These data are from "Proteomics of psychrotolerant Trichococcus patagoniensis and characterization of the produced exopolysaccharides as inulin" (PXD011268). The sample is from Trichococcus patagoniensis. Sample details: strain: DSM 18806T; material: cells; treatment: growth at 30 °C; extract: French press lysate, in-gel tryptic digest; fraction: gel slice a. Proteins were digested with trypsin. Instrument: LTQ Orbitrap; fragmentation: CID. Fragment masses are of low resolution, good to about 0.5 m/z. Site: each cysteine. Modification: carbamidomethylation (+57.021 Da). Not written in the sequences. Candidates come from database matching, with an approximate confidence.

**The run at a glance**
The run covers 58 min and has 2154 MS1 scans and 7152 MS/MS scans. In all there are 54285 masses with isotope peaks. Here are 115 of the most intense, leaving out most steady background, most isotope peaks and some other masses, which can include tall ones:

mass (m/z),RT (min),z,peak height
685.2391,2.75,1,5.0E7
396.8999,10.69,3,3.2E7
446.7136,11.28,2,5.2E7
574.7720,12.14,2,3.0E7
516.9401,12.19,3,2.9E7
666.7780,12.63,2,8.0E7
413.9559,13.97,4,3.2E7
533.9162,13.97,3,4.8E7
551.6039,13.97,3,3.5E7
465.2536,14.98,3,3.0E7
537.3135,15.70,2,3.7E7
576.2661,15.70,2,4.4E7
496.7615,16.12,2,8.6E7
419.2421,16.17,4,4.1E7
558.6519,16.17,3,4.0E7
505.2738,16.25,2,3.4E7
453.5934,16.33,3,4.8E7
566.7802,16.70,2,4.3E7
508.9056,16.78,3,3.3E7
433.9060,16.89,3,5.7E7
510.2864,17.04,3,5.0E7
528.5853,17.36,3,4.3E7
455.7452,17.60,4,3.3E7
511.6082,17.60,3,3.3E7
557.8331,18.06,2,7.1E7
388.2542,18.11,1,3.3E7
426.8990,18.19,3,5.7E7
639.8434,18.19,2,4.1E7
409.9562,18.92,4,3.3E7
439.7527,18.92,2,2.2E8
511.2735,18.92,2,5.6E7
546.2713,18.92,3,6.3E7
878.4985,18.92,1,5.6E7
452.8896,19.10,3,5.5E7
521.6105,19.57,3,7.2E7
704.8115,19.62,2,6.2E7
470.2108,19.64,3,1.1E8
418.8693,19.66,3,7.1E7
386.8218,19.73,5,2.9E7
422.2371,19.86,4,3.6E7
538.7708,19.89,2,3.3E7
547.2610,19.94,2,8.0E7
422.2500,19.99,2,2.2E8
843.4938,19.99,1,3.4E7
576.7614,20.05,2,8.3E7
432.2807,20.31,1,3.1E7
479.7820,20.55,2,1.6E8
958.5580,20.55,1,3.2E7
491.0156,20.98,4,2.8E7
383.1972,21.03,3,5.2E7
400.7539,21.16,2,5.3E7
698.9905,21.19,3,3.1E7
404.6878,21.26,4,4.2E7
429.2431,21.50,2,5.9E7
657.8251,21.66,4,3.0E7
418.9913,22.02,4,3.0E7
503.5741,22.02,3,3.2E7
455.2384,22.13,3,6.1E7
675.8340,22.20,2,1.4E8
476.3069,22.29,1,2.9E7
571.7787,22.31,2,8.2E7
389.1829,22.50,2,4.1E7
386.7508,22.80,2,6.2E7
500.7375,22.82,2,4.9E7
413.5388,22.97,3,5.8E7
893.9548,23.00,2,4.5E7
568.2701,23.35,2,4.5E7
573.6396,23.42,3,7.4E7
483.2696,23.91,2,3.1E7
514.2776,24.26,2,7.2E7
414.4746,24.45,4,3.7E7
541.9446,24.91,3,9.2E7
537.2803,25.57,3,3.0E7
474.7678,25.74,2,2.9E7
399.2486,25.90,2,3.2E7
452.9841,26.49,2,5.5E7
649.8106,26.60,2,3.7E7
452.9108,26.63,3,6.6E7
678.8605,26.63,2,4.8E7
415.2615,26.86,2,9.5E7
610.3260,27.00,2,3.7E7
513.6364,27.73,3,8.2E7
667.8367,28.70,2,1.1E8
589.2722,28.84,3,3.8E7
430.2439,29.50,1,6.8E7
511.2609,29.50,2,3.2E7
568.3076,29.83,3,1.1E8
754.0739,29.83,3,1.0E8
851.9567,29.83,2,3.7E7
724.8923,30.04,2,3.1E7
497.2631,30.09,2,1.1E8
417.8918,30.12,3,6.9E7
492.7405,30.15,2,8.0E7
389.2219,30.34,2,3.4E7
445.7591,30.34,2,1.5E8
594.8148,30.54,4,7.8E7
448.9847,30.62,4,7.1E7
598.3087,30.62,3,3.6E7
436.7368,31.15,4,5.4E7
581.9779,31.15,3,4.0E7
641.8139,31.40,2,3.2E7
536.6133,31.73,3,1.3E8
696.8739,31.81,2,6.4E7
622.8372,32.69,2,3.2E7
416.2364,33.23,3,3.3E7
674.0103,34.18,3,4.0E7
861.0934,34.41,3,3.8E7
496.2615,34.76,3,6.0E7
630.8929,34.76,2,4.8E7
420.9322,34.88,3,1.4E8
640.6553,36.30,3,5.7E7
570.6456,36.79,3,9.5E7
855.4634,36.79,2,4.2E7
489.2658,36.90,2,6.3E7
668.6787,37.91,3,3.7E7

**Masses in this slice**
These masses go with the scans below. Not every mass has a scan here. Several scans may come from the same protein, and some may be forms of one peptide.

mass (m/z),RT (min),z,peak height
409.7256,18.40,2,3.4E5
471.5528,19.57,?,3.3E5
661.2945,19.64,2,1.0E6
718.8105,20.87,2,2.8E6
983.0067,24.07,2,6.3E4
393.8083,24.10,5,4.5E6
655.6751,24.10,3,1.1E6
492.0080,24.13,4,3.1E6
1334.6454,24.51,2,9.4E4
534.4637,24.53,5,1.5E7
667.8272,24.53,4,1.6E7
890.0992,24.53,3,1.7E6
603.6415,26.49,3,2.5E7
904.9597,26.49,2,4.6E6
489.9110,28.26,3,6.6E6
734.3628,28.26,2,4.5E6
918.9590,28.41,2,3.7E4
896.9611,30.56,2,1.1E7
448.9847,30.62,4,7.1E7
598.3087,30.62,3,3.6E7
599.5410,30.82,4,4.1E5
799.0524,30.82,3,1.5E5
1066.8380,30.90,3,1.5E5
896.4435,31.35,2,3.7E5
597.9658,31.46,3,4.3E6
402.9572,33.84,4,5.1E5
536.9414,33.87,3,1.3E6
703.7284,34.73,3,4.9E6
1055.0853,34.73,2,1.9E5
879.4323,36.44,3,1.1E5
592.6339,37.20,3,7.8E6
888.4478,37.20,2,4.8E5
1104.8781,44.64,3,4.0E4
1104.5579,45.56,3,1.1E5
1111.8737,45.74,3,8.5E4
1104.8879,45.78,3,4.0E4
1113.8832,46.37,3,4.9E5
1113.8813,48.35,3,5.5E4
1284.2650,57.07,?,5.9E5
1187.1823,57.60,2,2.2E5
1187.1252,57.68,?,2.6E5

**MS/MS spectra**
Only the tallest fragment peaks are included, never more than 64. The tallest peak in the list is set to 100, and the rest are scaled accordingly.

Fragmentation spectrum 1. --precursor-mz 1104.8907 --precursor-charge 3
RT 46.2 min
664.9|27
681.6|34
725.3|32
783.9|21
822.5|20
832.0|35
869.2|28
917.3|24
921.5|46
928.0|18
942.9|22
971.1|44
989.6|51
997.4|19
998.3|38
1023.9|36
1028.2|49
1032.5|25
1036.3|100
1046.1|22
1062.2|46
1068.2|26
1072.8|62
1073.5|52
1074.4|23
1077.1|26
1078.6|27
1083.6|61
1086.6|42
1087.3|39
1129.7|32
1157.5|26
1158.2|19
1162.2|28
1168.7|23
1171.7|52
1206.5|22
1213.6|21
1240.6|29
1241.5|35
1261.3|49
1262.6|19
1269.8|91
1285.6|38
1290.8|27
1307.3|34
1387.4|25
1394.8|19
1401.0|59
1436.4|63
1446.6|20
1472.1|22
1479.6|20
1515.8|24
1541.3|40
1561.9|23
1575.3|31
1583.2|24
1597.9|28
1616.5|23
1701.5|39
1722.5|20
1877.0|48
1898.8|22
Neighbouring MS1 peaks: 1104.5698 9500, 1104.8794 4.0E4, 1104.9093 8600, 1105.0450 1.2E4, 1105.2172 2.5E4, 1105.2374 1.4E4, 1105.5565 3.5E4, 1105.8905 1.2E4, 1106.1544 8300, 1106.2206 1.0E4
Interpretation: VLINSPSSQAGIGDLYNNNIASLTLGCGSYGR selected as M+1 (0.80)
Protein: Aldehyde-alcohol dehydrogenase (C8U37_1337, A0A2T5I843), if the peptide is right
Assigned peaks: y8 (869.2), y10 (1083.6), y12 (1241.5), y20 2+ (1072.8), y21 2+ (1129.7), y22 2+ (1158.2), y28 2+ (1436.4), b10 (997.4), b20 2+ (1036.3), b23 2+ (1171.7), b26 2+ (1307.3), b27 2+ (1387.4), b25-H2O 2+ (1269.8), y31-H2O 2+ or b16-H2O (1597.9)

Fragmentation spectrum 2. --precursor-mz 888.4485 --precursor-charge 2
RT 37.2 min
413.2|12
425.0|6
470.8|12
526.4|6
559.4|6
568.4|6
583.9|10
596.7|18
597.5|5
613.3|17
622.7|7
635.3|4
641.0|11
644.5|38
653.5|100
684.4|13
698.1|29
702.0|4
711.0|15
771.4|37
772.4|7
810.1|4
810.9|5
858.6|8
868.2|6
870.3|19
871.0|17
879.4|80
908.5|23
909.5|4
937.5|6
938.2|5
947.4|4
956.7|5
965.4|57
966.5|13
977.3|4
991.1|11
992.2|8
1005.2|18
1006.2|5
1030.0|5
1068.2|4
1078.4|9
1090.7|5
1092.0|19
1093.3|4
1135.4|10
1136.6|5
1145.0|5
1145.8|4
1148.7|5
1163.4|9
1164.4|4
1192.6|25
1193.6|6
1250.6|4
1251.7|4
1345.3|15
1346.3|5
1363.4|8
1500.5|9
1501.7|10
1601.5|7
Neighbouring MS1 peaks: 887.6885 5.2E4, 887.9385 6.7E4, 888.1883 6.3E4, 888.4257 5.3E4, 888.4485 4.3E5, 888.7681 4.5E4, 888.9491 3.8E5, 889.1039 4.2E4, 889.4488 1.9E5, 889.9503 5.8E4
Interpretation: [Gln->pyro-Glu]-QMLDLGGLGHSASLHTR (0.99)
Protein: Aldehyde-alcohol dehydrogenase (C8U37_1337, A0A2T5I843)
Assigned peaks: y3 (413.2), y4 (526.4), y5 (613.3), y6 (684.4), y7 (771.4), y8 (908.5), y9 (965.4), y10 (1078.4), y11 (1135.4), y11 2+ (568.4), y12 (1192.6), y12 2+ (596.7), y13 2+ (653.5), y14 2+ (711.0), b4 (470.8), b5 (583.9), b6 (641.0), b7 (698.1), b9 (868.2), b10 (1005.2), b12 (1163.4), b13 (1250.6), b14 (1363.4), b15 (1500.5), b16 (1601.5), y9-H2O (947.4), y13-H2O 2+ (644.5), a10 (977.3), prec-H2O 2+ (879.4), y7 M+1 (772.4), y8 M+1 (909.5), y9 M+1 (966.5), b10 M+1 (1006.2), b12 M+1 (1164.4), y12 M+1 (1193.6), b15 M+1 (1501.7)

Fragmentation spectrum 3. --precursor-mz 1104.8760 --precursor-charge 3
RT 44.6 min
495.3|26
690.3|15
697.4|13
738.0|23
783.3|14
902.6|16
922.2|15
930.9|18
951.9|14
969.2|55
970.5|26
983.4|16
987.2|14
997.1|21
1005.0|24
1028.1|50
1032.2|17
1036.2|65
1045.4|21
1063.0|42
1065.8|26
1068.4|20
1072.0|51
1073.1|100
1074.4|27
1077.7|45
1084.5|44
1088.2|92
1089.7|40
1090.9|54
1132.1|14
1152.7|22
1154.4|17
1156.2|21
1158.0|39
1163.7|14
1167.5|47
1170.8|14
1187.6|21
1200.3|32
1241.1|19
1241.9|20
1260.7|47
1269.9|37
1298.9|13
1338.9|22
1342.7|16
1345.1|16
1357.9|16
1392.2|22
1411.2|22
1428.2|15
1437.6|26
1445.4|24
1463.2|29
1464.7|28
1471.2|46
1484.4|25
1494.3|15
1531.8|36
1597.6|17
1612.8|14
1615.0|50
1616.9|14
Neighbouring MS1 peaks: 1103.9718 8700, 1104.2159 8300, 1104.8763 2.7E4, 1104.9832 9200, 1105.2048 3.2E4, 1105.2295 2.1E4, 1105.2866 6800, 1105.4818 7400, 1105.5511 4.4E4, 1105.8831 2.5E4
Interpretation: VLINSPSSQ[Deamidated]AGIGDLYNNNIASLTLGCGSYGR (0.20) or VLIN[Deamidated]SPSSQAGIGDLYNNNIASLTLGCGSYGR (0.15) or VLINSPSSQAGIGDLYNNN[Deamidated]IASLTLGCGSYGR (0.15) or VLINSPSSQAGIGDLYNN[Deamidated]NIASLTLGCGSYGR (0.10)
The site of the modification is ambiguous.
Protein: Aldehyde-alcohol dehydrogenase (C8U37_1337, A0A2T5I843), if the peptide is right
Assigned peaks for the leading candidate: y9 (970.5), y17 2+ (930.9), y18 2+ (987.2), y20 2+ (1073.1), y22 2+ (1158.0), y26 2+ (1345.1), y28 2+ (1437.6), y29 2+ (1494.3), b16 (1616.9), b21 2+ (1072.0), b21-H2O 2+ (1063.0), b26-H2O 2+ (1298.9)

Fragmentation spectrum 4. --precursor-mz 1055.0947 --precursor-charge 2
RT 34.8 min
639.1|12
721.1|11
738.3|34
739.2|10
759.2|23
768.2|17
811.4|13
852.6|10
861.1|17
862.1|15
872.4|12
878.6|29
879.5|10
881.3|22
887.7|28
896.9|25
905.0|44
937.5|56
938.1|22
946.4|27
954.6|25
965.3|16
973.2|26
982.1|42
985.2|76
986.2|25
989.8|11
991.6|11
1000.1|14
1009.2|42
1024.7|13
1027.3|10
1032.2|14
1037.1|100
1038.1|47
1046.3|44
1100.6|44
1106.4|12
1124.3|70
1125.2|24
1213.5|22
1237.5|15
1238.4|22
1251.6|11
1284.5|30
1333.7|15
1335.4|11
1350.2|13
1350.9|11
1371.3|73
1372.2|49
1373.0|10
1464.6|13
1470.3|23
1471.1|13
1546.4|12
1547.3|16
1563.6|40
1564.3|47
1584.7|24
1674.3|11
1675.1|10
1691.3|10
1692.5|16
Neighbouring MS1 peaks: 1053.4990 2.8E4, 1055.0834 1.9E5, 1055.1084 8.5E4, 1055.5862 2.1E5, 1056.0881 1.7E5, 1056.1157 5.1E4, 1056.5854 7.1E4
Interpretation: NSVSHNVSALDLLNVKTVAK (0.99)
Protein: Aldehyde-alcohol dehydrogenase (C8U37_1337, A0A2T5I843)
Assigned peaks: y7 (759.2), y8 (872.4), y9 (985.2), y10 (1100.6), y11 (1213.5), y12 (1284.5), y13 (1371.3), y15 (1584.7), y17 2+ (905.0), y18 2+ (954.6), b6 (639.1), b7 (738.3), b10 (1009.2), b11 (1124.3), b12 (1237.5), b14 (1464.6), b15 (1563.6), b19 2+ (982.1), b7-NH3 (721.1), b11-H2O (1106.4), prec-H2O 2+ (1046.3), b7 M+1 (739.2), y9 M+1 (986.2), b11 M+1 (1125.2), y13 M+1 (1372.2)

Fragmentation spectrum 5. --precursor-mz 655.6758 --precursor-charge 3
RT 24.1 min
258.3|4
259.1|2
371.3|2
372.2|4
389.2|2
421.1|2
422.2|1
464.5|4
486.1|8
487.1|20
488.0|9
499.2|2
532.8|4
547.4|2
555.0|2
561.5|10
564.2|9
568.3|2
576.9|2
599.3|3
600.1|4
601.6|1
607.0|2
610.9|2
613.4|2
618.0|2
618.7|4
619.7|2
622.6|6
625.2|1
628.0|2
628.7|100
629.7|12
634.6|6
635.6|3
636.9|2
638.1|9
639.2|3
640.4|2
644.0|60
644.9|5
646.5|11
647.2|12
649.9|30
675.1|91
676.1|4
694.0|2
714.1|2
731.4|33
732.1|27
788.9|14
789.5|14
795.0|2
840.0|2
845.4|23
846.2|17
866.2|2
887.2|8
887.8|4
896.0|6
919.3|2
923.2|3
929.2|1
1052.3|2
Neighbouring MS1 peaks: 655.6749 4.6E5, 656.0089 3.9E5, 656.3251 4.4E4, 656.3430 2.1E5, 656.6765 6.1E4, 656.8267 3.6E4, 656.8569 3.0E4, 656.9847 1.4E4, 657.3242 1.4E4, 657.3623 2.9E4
Interpretation: QM[Oxidation]LDLGGLGHSASLHTRR (0.99)
Protein: Aldehyde-alcohol dehydrogenase (C8U37_1337, A0A2T5I843)
Assigned peaks: y8 2+ (464.5), y9 2+ (532.8), y10 2+ (561.5), y11 2+ (618.0), y12 2+ (646.5), y13 2+ (675.1), y15 2+ (788.9), y16 2+ (845.4), y16 3+ (564.2), b17 2+ (896.0), b3-H2O (371.3), b3-NH3 (372.2), b4-NH3 (487.1), b7 or y14 2+ (731.4), prec-H2O 3+ (649.9)

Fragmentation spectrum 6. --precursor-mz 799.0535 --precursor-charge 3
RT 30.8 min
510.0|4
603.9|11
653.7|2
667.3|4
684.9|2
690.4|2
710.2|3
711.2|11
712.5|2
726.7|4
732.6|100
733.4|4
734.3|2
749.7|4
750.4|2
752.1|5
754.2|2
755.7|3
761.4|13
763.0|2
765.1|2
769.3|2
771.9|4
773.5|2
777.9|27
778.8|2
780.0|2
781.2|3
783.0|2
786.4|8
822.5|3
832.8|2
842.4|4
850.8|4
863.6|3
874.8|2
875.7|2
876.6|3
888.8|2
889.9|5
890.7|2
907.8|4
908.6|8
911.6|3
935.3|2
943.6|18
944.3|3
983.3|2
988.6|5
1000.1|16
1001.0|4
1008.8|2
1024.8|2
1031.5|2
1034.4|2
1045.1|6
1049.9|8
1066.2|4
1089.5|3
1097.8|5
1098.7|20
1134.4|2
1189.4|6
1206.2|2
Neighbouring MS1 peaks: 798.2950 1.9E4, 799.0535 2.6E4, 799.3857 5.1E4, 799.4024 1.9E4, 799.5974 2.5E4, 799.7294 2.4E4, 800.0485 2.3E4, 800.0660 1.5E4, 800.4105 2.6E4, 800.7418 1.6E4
Interpretation: LSPVLAMM[Oxidation]KSDSTEHGFQLCK (0.85) or LSPVLAM[Oxidation]MKSDSTEHGFQLCK (0.10)
The site of the modification is ambiguous.
Protein: Aldehyde-alcohol dehydrogenase (C8U37_1337, A0A2T5I843)
Assigned peaks for the leading candidate: y6 (752.1), y10 2+ (603.9), y15 2+ (907.8), y16 2+ (943.6), y17 2+ (1000.1), y19 2+ (1097.8), y19 3+ (732.6), y20 3+ (761.4), b5 (510.0), b11 (1189.4), b16 2+ (850.8)

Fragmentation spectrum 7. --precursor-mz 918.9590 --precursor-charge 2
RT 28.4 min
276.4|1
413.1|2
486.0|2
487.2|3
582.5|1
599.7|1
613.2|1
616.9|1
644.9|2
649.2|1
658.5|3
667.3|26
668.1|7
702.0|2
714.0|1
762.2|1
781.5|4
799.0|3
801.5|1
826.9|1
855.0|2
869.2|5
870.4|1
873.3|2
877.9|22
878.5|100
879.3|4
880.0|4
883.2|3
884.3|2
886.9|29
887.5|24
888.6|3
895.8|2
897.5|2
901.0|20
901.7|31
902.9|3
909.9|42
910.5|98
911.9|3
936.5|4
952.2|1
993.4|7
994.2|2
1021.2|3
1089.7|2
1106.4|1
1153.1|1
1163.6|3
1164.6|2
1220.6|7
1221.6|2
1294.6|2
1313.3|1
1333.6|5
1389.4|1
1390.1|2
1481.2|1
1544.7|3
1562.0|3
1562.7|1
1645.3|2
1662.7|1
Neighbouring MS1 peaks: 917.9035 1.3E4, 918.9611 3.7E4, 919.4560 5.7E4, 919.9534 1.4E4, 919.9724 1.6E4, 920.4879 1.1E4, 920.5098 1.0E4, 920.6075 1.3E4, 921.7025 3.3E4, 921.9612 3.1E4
Interpretation: QM[Oxidation]LDLGGLGHS[Formyl]ASLHTR (0.75) or QM[Oxidation]LDLGGLGHSAS[Formyl]LHTR (0.10)
The site of the modification is ambiguous.
Protein: Aldehyde-alcohol dehydrogenase (C8U37_1337, A0A2T5I843)
Assigned peaks for the leading candidate: y3 (413.1), y8 (936.5), y9 (993.4), y11 (1163.6), y12 (1220.6), y13 (1333.6), b9 (901.7), y13-H2O 2+ (658.5), b4-NH3 (487.2), y6-NH3 or y13 2+ (667.3), prec-H2O 2+ (909.9), y11 M+1 (1164.6), y12 M+1 (1221.6)

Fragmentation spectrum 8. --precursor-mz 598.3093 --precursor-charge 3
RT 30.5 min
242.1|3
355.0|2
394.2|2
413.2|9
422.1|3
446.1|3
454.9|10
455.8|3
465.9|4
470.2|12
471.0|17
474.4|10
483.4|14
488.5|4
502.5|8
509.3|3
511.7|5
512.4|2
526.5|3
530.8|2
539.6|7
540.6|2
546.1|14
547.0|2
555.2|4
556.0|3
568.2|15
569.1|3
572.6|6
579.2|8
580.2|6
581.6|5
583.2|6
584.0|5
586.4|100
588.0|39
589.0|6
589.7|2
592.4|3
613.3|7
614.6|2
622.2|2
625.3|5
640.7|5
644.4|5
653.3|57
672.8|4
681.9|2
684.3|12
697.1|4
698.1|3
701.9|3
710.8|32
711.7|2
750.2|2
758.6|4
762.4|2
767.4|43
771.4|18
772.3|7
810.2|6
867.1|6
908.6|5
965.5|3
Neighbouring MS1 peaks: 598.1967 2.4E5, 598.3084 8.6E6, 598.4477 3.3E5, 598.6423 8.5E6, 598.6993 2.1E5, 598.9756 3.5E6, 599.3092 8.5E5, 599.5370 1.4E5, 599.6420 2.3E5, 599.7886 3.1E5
Relative to scan 2, this peptide measures about 17.02 Da heavier. The peaks in common include scan 2's y3, y5, y6, y7, y9, y11 2+, y13 2+ and y14 2+.
Interpretation: QMLDLGGLGHSASLHTR (0.99)
Protein: Aldehyde-alcohol dehydrogenase (C8U37_1337, A0A2T5I843)
Assigned peaks: y3 (413.2), y5 (613.3), y6 (684.3), y7 (771.4), y8 2+ (454.9), y9 (965.5), y9 2+ (483.4), y11 2+ (568.2), y13 2+ (653.3), y14 2+ (710.8), y15 2+ (767.4), b10 2+ (511.7), y4-NH3 (509.3), y12-H2O 2+ (588.0), b2-H2O (242.1), b4-H2O (470.2), b5-H2O (583.2), b11-H2O 2+ (546.1), y14 3+ or y9-H2O 2+ (474.4), y7 M+1 (772.3)

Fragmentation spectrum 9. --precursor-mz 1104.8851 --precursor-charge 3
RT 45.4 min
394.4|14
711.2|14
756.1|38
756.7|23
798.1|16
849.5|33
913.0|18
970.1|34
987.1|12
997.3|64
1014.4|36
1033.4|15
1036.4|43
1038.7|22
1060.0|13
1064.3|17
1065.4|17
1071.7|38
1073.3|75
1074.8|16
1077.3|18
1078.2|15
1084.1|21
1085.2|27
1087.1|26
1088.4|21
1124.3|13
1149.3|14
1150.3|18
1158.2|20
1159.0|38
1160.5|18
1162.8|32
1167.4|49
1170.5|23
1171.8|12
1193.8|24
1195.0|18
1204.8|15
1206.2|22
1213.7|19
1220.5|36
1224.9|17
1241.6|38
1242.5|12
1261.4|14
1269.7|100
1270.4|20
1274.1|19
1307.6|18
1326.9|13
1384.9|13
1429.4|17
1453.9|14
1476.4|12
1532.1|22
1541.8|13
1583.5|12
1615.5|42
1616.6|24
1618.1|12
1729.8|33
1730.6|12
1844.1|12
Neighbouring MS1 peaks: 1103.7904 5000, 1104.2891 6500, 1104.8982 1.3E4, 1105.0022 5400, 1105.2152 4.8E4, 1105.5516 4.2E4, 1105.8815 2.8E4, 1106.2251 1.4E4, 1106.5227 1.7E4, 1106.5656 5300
Interpretation: VLINSPSSQAGIGDLYNN[Deamidated]NIASLTLGCGSYGR (0.35) or VLINSPSSQAGIGDLYNNN[Deamidated]IASLTLGCGSYGR (0.25) or VLINSPSSQAGIGDLYN[Deamidated]NNIASLTLGCGSYGR (0.10) or VLINSPSSQAGIGDLYNNNIASLTLGCGSYGR selected as M+1 (0.05)
Protein: Aldehyde-alcohol dehydrogenase (C8U37_1337, A0A2T5I843), if the peptide is right
Assigned peaks for the leading candidate: y7 (756.1), y9 (970.1), y11 (1170.5), y12 (1241.6), y15 (1583.5), y16 2+ (849.5), y18 2+ (987.1), y20 2+ (1073.3), y22 2+ (1159.0), y23 2+ (1193.8), b7 (711.2), b8 (798.1), b10 (997.3), b12 (1167.4), b16 (1615.5), b17 (1729.8), b20 2+ (1036.4), b21 2+ (1071.7), b23 2+ (1171.8), b26 2+ (1307.6), y10-H2O (1065.4), y20-H2O 2+ (1064.3), b23-H2O 2+ (1162.8), b24-H2O 2+ (1213.7), b30-H2O 2+ (1532.1), y22-H2O 2+ or b12-H2O (1149.3), y12 M+1 (1242.5), b16 M+1 (1616.6), b17 M+1 (1730.6)

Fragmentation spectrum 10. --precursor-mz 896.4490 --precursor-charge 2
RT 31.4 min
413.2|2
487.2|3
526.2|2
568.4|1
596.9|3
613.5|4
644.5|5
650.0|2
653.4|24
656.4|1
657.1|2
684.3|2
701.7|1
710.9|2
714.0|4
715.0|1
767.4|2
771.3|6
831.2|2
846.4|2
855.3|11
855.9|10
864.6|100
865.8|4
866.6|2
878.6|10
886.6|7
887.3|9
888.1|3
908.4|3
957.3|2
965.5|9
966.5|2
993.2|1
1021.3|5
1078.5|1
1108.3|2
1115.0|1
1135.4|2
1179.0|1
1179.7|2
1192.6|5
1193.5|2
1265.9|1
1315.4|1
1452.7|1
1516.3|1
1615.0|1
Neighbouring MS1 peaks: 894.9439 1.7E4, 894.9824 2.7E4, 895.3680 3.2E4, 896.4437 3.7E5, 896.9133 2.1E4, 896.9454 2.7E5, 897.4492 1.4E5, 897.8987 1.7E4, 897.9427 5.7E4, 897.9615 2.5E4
Relative to scan 2, this peptide measures about 16.00 Da heavier. The peaks in common include scan 2's y6, y7, y8, y9, y12, y12 2+, y13 2+ and y14 2+. Shifted by that mass: scan 2's b4 to 487.2, b6 to 657.1, b7 to 714.0, b10 to 1021.3, b12 to 1179.7.
Interpretation: [Gln->pyro-Glu]-QM[Oxidation]LDLGGLGHSASLHTR (0.99)
Protein: Aldehyde-alcohol dehydrogenase (C8U37_1337, A0A2T5I843)
Assigned peaks: y4 (526.2), y5 (613.5), y6 (684.3), y7 (771.3), y8 (908.4), y9 (965.5), y12 (1192.6), y12 2+ (596.9), y13 2+ (653.4), y14 2+ (710.9), b4 (487.2), b6 (657.1), b7 (714.0), b10 (1021.3), b11 (1108.3), b12 (1179.7), y13-H2O 2+ (644.5), prec-H2O 2+ (887.3), b7 M+1 (715.0), y9 M+1 (966.5), y12 M+1 (1193.5)

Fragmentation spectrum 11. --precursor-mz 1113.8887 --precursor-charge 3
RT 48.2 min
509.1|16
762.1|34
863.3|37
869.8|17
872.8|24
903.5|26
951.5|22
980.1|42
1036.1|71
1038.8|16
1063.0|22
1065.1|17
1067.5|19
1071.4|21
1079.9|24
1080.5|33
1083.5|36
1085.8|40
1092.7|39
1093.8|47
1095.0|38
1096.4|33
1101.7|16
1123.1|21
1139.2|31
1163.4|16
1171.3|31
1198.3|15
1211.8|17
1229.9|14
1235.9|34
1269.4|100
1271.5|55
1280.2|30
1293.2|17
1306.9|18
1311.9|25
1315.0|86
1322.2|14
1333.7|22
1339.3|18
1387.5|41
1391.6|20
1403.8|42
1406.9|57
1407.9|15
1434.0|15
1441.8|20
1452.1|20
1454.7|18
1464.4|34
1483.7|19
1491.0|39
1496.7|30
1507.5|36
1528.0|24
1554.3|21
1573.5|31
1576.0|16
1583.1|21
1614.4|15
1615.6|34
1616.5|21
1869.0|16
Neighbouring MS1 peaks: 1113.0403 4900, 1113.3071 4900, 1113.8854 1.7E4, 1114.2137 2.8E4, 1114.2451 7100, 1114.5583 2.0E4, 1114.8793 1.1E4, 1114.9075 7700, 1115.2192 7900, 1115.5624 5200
Interpretation: VLINSPSSQAGIGDLYNNNIAS[Formyl]LTLGCGSYGR (0.35)
Protein: Aldehyde-alcohol dehydrogenase (C8U37_1337, A0A2T5I843), if the peptide is right
Assigned peaks: y10 (1083.5), y11 (1198.3), y12 (1269.4), y14 (1496.7), y16 2+ (863.3), y24 2+ (1271.5), y25 2+ (1315.0), y27 2+ (1406.9), y29 2+ (1507.5), b16 (1615.6), b20 2+ (1036.1), b21 2+ (1071.4), b24 2+ (1235.9), b31 2+ (1583.1), b5-H2O (509.1), b26-H2O 2+ (1311.9), b29-H2O 2+ (1464.4), b16 M+1 (1616.5)

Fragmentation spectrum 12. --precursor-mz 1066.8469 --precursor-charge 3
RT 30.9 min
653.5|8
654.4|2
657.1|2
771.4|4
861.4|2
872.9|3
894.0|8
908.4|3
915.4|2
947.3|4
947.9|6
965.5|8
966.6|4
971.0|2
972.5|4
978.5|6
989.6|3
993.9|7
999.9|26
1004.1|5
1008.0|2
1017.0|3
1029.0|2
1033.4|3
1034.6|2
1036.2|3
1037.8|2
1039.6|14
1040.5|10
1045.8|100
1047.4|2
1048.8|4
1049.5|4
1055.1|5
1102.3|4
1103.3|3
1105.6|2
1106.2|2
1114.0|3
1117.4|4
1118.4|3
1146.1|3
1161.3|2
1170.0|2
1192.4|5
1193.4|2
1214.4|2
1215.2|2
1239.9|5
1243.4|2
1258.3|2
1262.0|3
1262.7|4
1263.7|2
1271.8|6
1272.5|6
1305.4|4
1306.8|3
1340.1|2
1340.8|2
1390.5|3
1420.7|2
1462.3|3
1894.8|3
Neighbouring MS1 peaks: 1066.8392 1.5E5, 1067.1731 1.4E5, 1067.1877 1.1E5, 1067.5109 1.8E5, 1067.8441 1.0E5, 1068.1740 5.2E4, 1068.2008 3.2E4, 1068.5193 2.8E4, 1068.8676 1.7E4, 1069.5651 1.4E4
Against scan 8, this peptide measures about 1405.61 Da heavier. The peaks in common include scan 8's y7 and y9. Moved by the same mass, divided by the ion's charge: scan 8's b10 2+ to 1214.4 (b22 2+ here).
Interpretation: SDSTEHGFQLCKQM[Oxidation]LDLGGLGHSASLHTR (0.99)
Protein: Aldehyde-alcohol dehydrogenase (C8U37_1337, A0A2T5I843)
Assigned peaks: y7 (771.4), y8 (908.4), y9 (965.5), y12 (1192.4), y14 (1420.7), y19 2+ (1048.8), y24 3+ (894.0), y27 3+ (999.9), b6 (657.1), b10 (1102.3), b12 (1390.5), b17 2+ (1004.1), b21 2+ (1146.1), b22 2+ (1214.4), b27 2+ (1462.3), y9 M+1 (966.6), b10 M+1 (1103.3), y12 M+1 (1193.4)

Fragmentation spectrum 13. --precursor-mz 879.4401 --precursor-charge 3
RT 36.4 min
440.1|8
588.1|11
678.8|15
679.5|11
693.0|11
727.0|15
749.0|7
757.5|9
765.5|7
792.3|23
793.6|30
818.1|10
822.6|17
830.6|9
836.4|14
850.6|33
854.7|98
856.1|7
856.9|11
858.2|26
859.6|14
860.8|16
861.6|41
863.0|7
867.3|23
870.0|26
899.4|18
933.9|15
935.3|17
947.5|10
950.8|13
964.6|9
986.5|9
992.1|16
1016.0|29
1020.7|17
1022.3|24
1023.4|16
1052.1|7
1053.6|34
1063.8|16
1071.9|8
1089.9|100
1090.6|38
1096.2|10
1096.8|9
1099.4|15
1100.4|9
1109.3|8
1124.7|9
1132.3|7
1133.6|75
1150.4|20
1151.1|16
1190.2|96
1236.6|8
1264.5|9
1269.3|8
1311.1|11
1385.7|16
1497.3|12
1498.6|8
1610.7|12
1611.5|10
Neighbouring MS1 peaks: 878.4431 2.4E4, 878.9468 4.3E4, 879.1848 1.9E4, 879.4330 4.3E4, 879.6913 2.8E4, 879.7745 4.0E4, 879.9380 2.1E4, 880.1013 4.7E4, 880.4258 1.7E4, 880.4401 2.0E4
Interpretation: EKLSPVLAMMKSDSTEHGFQLCK (0.90)
Protein: Aldehyde-alcohol dehydrogenase (C8U37_1337, A0A2T5I843)
Assigned peaks: y16 2+ (935.3), y17 2+ (992.1), y19 2+ (1089.9), y20 2+ (1133.6), y21 2+ (1190.2), y21 3+ (793.6), b20 2+ (1109.3), y20-H2O 2+ (1124.7), b17-H2O 2+ (933.9), b22-H2O 2+ (1236.6)

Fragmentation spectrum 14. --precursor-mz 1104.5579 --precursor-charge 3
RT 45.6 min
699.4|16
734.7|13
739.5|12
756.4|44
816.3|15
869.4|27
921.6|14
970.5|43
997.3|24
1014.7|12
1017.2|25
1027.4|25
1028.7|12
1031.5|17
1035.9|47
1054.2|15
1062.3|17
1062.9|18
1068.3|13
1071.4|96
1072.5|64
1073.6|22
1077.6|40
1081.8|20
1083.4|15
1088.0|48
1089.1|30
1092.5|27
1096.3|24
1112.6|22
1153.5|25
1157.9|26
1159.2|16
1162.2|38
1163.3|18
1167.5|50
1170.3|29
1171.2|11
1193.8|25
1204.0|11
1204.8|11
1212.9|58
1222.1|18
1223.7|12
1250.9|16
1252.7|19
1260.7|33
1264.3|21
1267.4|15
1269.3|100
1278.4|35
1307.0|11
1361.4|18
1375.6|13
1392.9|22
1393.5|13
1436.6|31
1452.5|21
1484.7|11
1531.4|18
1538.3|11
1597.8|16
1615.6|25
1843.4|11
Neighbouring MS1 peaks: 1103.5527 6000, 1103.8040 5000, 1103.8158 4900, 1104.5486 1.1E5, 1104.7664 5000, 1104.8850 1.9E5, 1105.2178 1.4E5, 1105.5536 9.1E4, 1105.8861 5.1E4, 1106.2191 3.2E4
Interpretation: VLINSPSSQAGIGDLYNNNIASLTLGCGSYGR (0.90)
Protein: Aldehyde-alcohol dehydrogenase (C8U37_1337, A0A2T5I843)
Assigned peaks: y6 (699.4), y7 (756.4), y8 (869.4), y9 (970.5), y10 (1083.4), y11 (1170.3), y14 2+ (734.7), y22 2+ (1157.9), y23 2+ (1193.8), y27 2+ (1393.5), y28 2+ (1436.6), b10 (997.3), b12 (1167.5), b15 (1452.5), b16 (1615.6), b20 2+ (1035.9), b21 2+ (1071.4), b24 2+ (1222.1), b25 2+ (1278.4), b26 2+ (1307.0), y29-H2O 2+ (1484.7), b24-H2O 2+ (1212.9), b16-H2O or y31-H2O 2+ (1597.8), y11 M+1 (1171.2)

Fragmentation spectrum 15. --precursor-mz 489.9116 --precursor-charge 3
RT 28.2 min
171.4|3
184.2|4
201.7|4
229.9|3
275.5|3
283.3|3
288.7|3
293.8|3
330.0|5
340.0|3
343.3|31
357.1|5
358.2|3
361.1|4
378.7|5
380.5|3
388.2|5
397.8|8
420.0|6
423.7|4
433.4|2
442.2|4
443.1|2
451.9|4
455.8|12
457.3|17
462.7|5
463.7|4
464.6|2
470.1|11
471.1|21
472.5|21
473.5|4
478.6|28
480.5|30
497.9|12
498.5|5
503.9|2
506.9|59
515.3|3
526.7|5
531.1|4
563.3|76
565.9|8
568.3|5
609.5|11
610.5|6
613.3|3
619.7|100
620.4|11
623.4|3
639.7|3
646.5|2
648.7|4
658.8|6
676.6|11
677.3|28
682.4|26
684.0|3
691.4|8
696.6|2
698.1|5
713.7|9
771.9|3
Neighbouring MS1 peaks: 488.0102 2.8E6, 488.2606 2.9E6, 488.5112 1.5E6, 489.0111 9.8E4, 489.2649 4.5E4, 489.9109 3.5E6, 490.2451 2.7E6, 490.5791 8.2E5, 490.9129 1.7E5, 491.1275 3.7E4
Interpretation: NDLIEQFGKEM[Oxidation]K (0.99)
Protein: Aldehyde-alcohol dehydrogenase (C8U37_1337, A0A2T5I843)
Assigned peaks: y8 2+ (506.9), y9 2+ (563.3), y10 2+ (619.7), y11 2+ (677.3), b3 (343.3), b6 (713.7), y8-H2O 2+ (497.9)

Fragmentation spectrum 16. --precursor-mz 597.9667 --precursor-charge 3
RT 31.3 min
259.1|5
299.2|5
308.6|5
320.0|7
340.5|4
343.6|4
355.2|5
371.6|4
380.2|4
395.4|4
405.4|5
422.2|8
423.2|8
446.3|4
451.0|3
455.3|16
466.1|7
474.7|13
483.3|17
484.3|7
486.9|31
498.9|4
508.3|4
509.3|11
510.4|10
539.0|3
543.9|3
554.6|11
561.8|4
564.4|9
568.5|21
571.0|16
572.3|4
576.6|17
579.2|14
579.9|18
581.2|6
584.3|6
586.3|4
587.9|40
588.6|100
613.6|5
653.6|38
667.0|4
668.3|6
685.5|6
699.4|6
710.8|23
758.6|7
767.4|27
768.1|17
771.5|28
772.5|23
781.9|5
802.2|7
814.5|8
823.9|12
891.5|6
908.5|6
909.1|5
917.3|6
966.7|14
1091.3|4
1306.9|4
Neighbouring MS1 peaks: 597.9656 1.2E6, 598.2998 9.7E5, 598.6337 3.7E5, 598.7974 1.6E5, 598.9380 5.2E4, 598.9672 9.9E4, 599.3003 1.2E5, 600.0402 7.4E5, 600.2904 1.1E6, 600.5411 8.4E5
The same neutral mass as scan 10, at another charge and at about the same time. Recurring here: scan 10's b4, y7, y8, y13 2+ and y14 2+.
Interpretation: [Gln->pyro-Glu]-QM[Oxidation]LDLGGLGHSASLHTR (0.99)
Protein: Aldehyde-alcohol dehydrogenase (C8U37_1337, A0A2T5I843)
Assigned peaks: y7 (771.5), y8 (908.5), y9 2+ (483.3), y11 2+ (568.5), y13 2+ (653.6), y14 2+ (710.8), y15 2+ (767.4), b4 (486.9), b11 2+ (554.6), y4-H2O (508.3), y4-NH3 (509.3), y12-H2O 2+ (587.9), b3-NH3 (355.2)

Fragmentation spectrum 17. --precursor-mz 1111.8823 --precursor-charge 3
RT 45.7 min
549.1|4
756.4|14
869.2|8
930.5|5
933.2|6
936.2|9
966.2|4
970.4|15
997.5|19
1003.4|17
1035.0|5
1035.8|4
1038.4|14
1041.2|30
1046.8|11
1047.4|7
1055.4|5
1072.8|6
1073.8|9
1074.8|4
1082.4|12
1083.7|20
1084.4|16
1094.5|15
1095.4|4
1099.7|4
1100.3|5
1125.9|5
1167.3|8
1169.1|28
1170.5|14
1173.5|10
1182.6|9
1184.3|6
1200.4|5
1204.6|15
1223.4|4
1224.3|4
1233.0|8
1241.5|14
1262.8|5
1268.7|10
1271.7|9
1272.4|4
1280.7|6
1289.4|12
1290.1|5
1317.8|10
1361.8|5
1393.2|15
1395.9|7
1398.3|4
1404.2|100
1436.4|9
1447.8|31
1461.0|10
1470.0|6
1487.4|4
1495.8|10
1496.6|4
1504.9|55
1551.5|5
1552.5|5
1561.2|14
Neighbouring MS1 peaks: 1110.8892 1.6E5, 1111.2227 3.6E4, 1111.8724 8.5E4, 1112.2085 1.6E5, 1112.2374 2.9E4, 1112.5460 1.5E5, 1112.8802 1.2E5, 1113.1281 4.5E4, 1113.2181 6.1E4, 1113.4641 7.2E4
Relative to scan 14, the neutral mass is about 21.97 Da heavier. The peaks in common include scan 14's b10, y7, y8, y9 and y11. Shifted by that mass, divided by the ion's charge: scan 14's b21 2+ to 1082.4, y22 2+ to 1169.1, y23 2+ to 1204.6, y27 2+ to 1404.2, y28 2+ to 1447.8.
Interpretation: VLINSPSSQAGIGDLYNNNIASLTLGCGSYGR + a sodium ion in place of a proton (+21.982 Da) (site open) (0.90)
Protein: Aldehyde-alcohol dehydrogenase (C8U37_1337, A0A2T5I843)
Assigned peaks: y7 (756.4), y8 (869.2), y9 (970.4), y11 (1170.5), y12 (1241.5), y17 2+ (930.5), y19 2+ (1055.4), y20 2+ (1084.4), y22 2+ (1169.1), y23 2+ (1204.6), y24 2+ (1268.7), y27 2+ (1404.2), y28 2+ (1447.8), y29 2+ (1504.9), y30 2+ (1561.2), b10 (997.5), b14 (1361.8), b21 2+ (1082.4), b23 2+ (1182.6), b27 2+ (1398.3), y29-H2O 2+ (1495.8), b21-H2O 2+ (1073.8), b23-H2O 2+ (1173.5), b25-H2O 2+ (1280.7)

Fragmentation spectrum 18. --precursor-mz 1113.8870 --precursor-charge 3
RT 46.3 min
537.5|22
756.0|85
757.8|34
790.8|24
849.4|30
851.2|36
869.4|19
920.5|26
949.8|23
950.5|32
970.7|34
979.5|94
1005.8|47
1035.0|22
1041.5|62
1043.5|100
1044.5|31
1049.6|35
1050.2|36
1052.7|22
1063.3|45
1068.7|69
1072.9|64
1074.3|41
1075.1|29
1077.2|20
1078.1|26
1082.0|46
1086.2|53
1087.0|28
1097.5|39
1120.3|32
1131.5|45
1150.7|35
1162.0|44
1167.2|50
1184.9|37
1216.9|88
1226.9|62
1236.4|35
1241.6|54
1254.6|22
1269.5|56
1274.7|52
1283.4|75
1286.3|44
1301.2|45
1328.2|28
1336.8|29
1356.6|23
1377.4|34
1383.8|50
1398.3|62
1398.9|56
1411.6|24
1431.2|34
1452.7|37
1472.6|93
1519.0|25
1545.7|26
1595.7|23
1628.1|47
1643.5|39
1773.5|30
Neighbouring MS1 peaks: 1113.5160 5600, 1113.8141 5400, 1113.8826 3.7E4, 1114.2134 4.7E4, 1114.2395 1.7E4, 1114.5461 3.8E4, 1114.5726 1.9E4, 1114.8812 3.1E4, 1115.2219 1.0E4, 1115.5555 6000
Interpretation: VLINS[Formyl]PSSQAGIGDLYNNNIASLTLGCGSYGR (0.15) or VLINSPS[Formyl]SQAGIGDLYNNNIASLTLGCGSYGR (0.10) or VLINSPSS[Formyl]QAGIGDLYNNNIASLTLGCGSYGR (0.05)
The site of the modification is ambiguous.
Protein: Aldehyde-alcohol dehydrogenase (C8U37_1337, A0A2T5I843), if the peptide is right
Assigned peaks for the leading candidate: y8 (869.4), y9 (970.7), y12 (1241.6), y16 2+ (849.4), y20 2+ (1072.9), y25 2+ (1301.2), b20 2+ (1050.2), b24 2+ (1236.4), b30-H2O 2+ (1545.7)

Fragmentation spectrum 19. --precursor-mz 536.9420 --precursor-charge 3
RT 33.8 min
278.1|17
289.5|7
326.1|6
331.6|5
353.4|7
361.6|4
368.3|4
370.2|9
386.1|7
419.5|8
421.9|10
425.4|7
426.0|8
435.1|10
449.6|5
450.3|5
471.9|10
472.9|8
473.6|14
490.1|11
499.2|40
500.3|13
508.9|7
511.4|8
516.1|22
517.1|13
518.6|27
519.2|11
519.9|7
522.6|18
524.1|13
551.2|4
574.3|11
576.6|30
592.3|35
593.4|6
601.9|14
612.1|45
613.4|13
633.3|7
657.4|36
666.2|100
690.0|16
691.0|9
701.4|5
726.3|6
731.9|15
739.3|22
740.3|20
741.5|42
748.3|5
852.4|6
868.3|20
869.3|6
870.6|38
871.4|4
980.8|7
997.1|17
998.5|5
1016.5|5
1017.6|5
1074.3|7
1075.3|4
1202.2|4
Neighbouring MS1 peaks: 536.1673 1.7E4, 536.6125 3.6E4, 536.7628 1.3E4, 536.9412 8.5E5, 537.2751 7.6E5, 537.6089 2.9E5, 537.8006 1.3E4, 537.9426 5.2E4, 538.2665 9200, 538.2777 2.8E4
Interpretation: RNDLIEQ[Deamidated]FGKEMK (0.99)
Protein: Aldehyde-alcohol dehydrogenase (C8U37_1337, A0A2T5I843)
Assigned peaks: y2 (278.1), y5 (592.3), y6 (739.3), y6 2+ (370.2), y7 (868.3), y7 2+ (435.1), b3 (386.1), b6 (741.5), b7 (870.6), b8 (1017.6), b9 (1074.3), b10 2+ (601.9), b11 2+ (666.2), b12 2+ (731.9), y5-H2O (574.3), y8-H2O 2+ (490.1), b7-H2O (852.4), b11-H2O 2+ (657.4), b4 or y8 2+ (499.2), y10 2+ or b5 (612.1), y5 M+1 (593.4), y7 M+1 (869.3), b7 M+1 (871.4), b9 M+1 (1075.3)

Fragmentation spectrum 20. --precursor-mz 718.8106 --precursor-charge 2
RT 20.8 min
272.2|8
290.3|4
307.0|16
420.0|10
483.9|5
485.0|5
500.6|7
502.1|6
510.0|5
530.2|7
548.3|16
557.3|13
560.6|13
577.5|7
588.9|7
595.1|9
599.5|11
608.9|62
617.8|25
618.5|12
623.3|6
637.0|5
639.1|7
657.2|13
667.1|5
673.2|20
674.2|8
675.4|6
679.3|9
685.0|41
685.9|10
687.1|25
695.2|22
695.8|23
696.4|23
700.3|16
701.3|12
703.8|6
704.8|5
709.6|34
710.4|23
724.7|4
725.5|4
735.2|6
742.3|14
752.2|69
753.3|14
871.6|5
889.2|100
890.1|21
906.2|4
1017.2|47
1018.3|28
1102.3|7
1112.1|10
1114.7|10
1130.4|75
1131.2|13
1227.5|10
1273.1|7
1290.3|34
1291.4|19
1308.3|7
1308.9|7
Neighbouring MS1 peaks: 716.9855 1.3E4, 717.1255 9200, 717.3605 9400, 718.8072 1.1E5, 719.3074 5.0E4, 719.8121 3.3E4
Interpretation: SDS[Formyl]TEHGFQLCK (0.60) or SDST[Formyl]EHGFQLCK (0.30)
The site of the modification is ambiguous.
Protein: Aldehyde-alcohol dehydrogenase (C8U37_1337, A0A2T5I843)
Assigned peaks for the leading candidate: y2 (307.0), y3 (420.0), y4 (548.3), y5 (695.2), y6 (752.2), y10 2+ (617.8), b6 (685.0), b7 (742.3), b9 (1017.2), b10 (1130.4), b11 (1290.3), y6-NH3 (735.2), y10-H2O 2+ (608.9), b6-H2O (667.1), y7 or b8 (889.2), prec-H2O 2+ (709.6), b6 M+1 (685.9), y6 M+1 (753.3), b10 M+1 (1131.2), b11 M+1 (1291.4)

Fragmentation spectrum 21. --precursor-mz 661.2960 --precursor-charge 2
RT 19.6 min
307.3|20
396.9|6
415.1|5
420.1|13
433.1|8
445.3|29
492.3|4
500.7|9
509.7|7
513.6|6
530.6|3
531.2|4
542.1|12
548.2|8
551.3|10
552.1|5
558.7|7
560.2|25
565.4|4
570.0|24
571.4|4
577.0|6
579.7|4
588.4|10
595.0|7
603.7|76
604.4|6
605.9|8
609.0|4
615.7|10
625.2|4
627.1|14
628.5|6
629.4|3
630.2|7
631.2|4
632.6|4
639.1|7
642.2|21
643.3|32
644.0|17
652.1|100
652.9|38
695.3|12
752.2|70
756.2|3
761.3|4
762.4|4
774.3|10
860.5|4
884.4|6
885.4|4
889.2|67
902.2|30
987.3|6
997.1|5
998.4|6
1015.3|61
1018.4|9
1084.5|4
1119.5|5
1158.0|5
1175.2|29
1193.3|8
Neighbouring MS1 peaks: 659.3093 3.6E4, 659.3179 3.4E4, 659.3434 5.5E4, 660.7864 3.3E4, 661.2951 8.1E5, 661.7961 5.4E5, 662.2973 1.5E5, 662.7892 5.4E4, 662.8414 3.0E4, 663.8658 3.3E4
Interpretation: DSTEHGFQLCK (0.99)
Protein: Aldehyde-alcohol dehydrogenase (C8U37_1337, A0A2T5I843)
Assigned peaks: y3 (420.1), y4 (548.2), y5 (695.3), y6 (752.2), y7 (889.2), y7 2+ (445.3), y8 (1018.4), y8 2+ (509.7), y9 (1119.5), y9 2+ (560.2), y10 2+ (603.7), b4 (433.1), b5 (570.0), b6 (627.1), b7 (774.3), b8 (902.2), b9 (1015.3), b10 2+ (588.4), y8-H2O 2+ (500.7), y9-H2O 2+ (551.3), b4-H2O (415.1), b7-H2O (756.2), b8-H2O (884.4), b9-NH3 (998.4), a9 (987.3), prec-H2O 2+ (652.1), b8-H2O M+1 (885.4)

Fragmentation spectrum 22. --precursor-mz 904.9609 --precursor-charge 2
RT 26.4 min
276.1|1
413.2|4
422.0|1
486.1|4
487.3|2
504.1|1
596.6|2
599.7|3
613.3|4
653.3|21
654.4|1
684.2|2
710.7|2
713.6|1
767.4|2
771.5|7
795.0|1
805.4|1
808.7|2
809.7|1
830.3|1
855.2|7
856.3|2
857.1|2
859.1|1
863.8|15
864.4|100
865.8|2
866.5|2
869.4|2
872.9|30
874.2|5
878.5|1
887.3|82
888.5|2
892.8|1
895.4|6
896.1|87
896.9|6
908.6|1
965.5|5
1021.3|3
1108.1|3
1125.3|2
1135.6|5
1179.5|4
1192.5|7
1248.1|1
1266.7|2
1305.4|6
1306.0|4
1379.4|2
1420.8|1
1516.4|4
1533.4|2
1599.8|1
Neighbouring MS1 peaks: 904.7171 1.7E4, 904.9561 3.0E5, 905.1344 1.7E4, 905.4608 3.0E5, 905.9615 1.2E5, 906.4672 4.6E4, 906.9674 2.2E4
Relative to scan 8, the neutral mass is about 16.00 Da heavier. The peaks in common include that scan's y3, y5, y7, y9 and y13 2+.
Interpretation: QM[Oxidation]LDLGGLGHSASLHTR (0.99)
Protein: Aldehyde-alcohol dehydrogenase (C8U37_1337, A0A2T5I843)
Assigned peaks: y3 (413.2), y5 (613.3), y7 (771.5), y9 (965.5), y11 (1135.6), y12 (1192.5), y13 2+ (653.3), b4-H2O (486.1), b12-NH3 (1179.5), b13-NH3 (1266.7), prec-H2O 2+ (896.1)

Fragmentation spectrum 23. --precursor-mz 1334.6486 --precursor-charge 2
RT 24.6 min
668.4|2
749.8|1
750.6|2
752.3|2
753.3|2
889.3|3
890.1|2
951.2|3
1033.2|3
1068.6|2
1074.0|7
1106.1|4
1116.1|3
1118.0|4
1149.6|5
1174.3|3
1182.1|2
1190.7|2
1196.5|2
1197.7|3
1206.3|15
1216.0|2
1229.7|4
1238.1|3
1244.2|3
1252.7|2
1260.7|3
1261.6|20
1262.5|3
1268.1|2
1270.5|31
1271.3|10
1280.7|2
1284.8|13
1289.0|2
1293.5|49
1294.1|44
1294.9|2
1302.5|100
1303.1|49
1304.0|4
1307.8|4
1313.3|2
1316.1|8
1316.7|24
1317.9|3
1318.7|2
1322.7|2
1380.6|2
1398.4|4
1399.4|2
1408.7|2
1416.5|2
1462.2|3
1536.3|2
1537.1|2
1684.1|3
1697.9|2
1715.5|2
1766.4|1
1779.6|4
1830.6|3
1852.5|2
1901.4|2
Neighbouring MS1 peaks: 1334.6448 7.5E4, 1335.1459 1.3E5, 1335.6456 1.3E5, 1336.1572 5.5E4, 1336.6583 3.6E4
Relative to scan 13, the neutral mass is about 31.98 Da heavier. Moved by the same mass, divided by the ion's charge: scan 13's y16 2+ to 951.2, y19 2+ to 1106.1, y20 2+ to 1149.6.
Interpretation: EKLSPVLAM[Oxidation]M[Oxidation]KSDSTEHGFQLCK (0.99)
Protein: Aldehyde-alcohol dehydrogenase (C8U37_1337, A0A2T5I843)
Assigned peaks: y7 (889.3), y10 (1206.3), y15 (1830.6), y16 2+ (951.2), y19 2+ (1106.1), y20 2+ (1149.6), y22 2+ (1270.5), b16 (1779.6)

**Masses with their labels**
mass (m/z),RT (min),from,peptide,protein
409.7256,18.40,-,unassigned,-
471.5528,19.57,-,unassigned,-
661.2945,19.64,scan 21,DSTEHGFQLCK,Aldehyde-alcohol dehydrogenase (A0A2T5I843)
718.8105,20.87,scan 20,SDS[Formyl]TEHGFQLCK (site uncertain),Aldehyde-alcohol dehydrogenase (A0A2T5I843)
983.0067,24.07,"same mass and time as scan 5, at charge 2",QM[Oxidation]LDLGGLGHSASLHTRR,Aldehyde-alcohol dehydrogenase (A0A2T5I843)
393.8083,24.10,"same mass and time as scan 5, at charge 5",QM[Oxidation]LDLGGLGHSASLHTRR,Aldehyde-alcohol dehydrogenase (A0A2T5I843)
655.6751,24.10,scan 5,QM[Oxidation]LDLGGLGHSASLHTRR,Aldehyde-alcohol dehydrogenase (A0A2T5I843)
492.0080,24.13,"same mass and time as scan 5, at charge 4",QM[Oxidation]LDLGGLGHSASLHTRR,Aldehyde-alcohol dehydrogenase (A0A2T5I843)
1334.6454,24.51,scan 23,EKLSPVLAM[Oxidation]M[Oxidation]KSDSTEHGFQLCK,Aldehyde-alcohol dehydrogenase (A0A2T5I843)
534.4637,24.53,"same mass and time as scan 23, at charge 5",EKLSPVLAM[Oxidation]M[Oxidation]KSDSTEHGFQLCK,Aldehyde-alcohol dehydrogenase (A0A2T5I843)
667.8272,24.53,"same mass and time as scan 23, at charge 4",EKLSPVLAM[Oxidation]M[Oxidation]KSDSTEHGFQLCK,Aldehyde-alcohol dehydrogenase (A0A2T5I843)
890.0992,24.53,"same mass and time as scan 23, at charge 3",EKLSPVLAM[Oxidation]M[Oxidation]KSDSTEHGFQLCK,Aldehyde-alcohol dehydrogenase (A0A2T5I843)
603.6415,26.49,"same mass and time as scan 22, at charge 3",QM[Oxidation]LDLGGLGHSASLHTR,Aldehyde-alcohol dehydrogenase (A0A2T5I843)
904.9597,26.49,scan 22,QM[Oxidation]LDLGGLGHSASLHTR,Aldehyde-alcohol dehydrogenase (A0A2T5I843)
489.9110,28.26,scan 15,NDLIEQFGKEM[Oxidation]K,Aldehyde-alcohol dehydrogenase (A0A2T5I843)
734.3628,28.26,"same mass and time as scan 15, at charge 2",NDLIEQFGKEM[Oxidation]K,Aldehyde-alcohol dehydrogenase (A0A2T5I843)
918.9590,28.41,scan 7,QM[Oxidation]LDLGGLGHS[Formyl]ASLHTR (site uncertain),Aldehyde-alcohol dehydrogenase (A0A2T5I843)
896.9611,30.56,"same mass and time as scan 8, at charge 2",QMLDLGGLGHSASLHTR,Aldehyde-alcohol dehydrogenase (A0A2T5I843)
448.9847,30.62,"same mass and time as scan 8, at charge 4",QMLDLGGLGHSASLHTR,Aldehyde-alcohol dehydrogenase (A0A2T5I843)
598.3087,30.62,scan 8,QMLDLGGLGHSASLHTR,Aldehyde-alcohol dehydrogenase (A0A2T5I843)
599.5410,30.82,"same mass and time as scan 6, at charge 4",LSPVLAMM[Oxidation]KSDSTEHGFQLCK (site uncertain),Aldehyde-alcohol dehydrogenase (A0A2T5I843)
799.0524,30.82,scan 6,LSPVLAMM[Oxidation]KSDSTEHGFQLCK (site uncertain),Aldehyde-alcohol dehydrogenase (A0A2T5I843)
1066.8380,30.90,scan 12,SDSTEHGFQLCKQM[Oxidation]LDLGGLGHSASLHTR,Aldehyde-alcohol dehydrogenase (A0A2T5I843)
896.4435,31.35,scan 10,[Gln->pyro-Glu]-QM[Oxidation]LDLGGLGHSASLHTR,Aldehyde-alcohol dehydrogenase (A0A2T5I843)
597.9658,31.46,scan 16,[Gln->pyro-Glu]-QM[Oxidation]LDLGGLGHSASLHTR,Aldehyde-alcohol dehydrogenase (A0A2T5I843)
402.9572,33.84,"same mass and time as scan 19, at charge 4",RNDLIEQ[Deamidated]FGKEMK,Aldehyde-alcohol dehydrogenase (A0A2T5I843)
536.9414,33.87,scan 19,RNDLIEQ[Deamidated]FGKEMK,Aldehyde-alcohol dehydrogenase (A0A2T5I843)
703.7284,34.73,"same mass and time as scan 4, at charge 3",NSVSHNVSALDLLNVKTVAK,Aldehyde-alcohol dehydrogenase (A0A2T5I843)
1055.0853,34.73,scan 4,NSVSHNVSALDLLNVKTVAK,Aldehyde-alcohol dehydrogenase (A0A2T5I843)
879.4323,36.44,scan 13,EKLSPVLAMMKSDSTEHGFQLCK,Aldehyde-alcohol dehydrogenase (A0A2T5I843)
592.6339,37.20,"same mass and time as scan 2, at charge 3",[Gln->pyro-Glu]-QMLDLGGLGHSASLHTR,Aldehyde-alcohol dehydrogenase (A0A2T5I843)
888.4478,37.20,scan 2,[Gln->pyro-Glu]-QMLDLGGLGHSASLHTR,Aldehyde-alcohol dehydrogenase (A0A2T5I843)
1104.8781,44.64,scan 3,VLINSPSSQ[Deamidated]AGIGDLYNNNIASLTLGCGSYGR (only a guess),"Aldehyde-alcohol dehydrogenase (A0A2T5I843), if the peptide is right"
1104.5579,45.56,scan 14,VLINSPSSQAGIGDLYNNNIASLTLGCGSYGR,Aldehyde-alcohol dehydrogenase (A0A2T5I843)
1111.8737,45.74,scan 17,"VLINSPSSQAGIGDLYNNNIASLTLGCGSYGR and a sodium ion in place of a proton (+21.982 Da), position not fixed by the fragments",Aldehyde-alcohol dehydrogenase (A0A2T5I843)
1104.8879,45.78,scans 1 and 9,VLINSPSSQAGIGDLYNNNIASLTLGCGSYGR selected as M+1 (uncertain),"Aldehyde-alcohol dehydrogenase (A0A2T5I843), if the peptide is right"
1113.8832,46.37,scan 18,VLINS[Formyl]PSSQAGIGDLYNNNIASLTLGCGSYGR (only a guess),"Aldehyde-alcohol dehydrogenase (A0A2T5I843), if the peptide is right"
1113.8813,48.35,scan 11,VLINSPSSQAGIGDLYNNNIAS[Formyl]LTLGCGSYGR (only a guess),"Aldehyde-alcohol dehydrogenase (A0A2T5I843), if the peptide is right"
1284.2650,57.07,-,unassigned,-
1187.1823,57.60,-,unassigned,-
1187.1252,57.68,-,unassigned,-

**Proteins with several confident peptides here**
- Scans 2, 4, 5, 6, 7, 8, 10, 12, 13, 14, 15, 16, 17, 19, 20, 21, 22 and 23: 11 peptides of Aldehyde-alcohol dehydrogenase (C8U37_1337, A0A2T5I843). These scans cover residues 349-401 and 405-456 of its 867 residues. Scans 1, 3, 9, 11 and 18 may belong here too.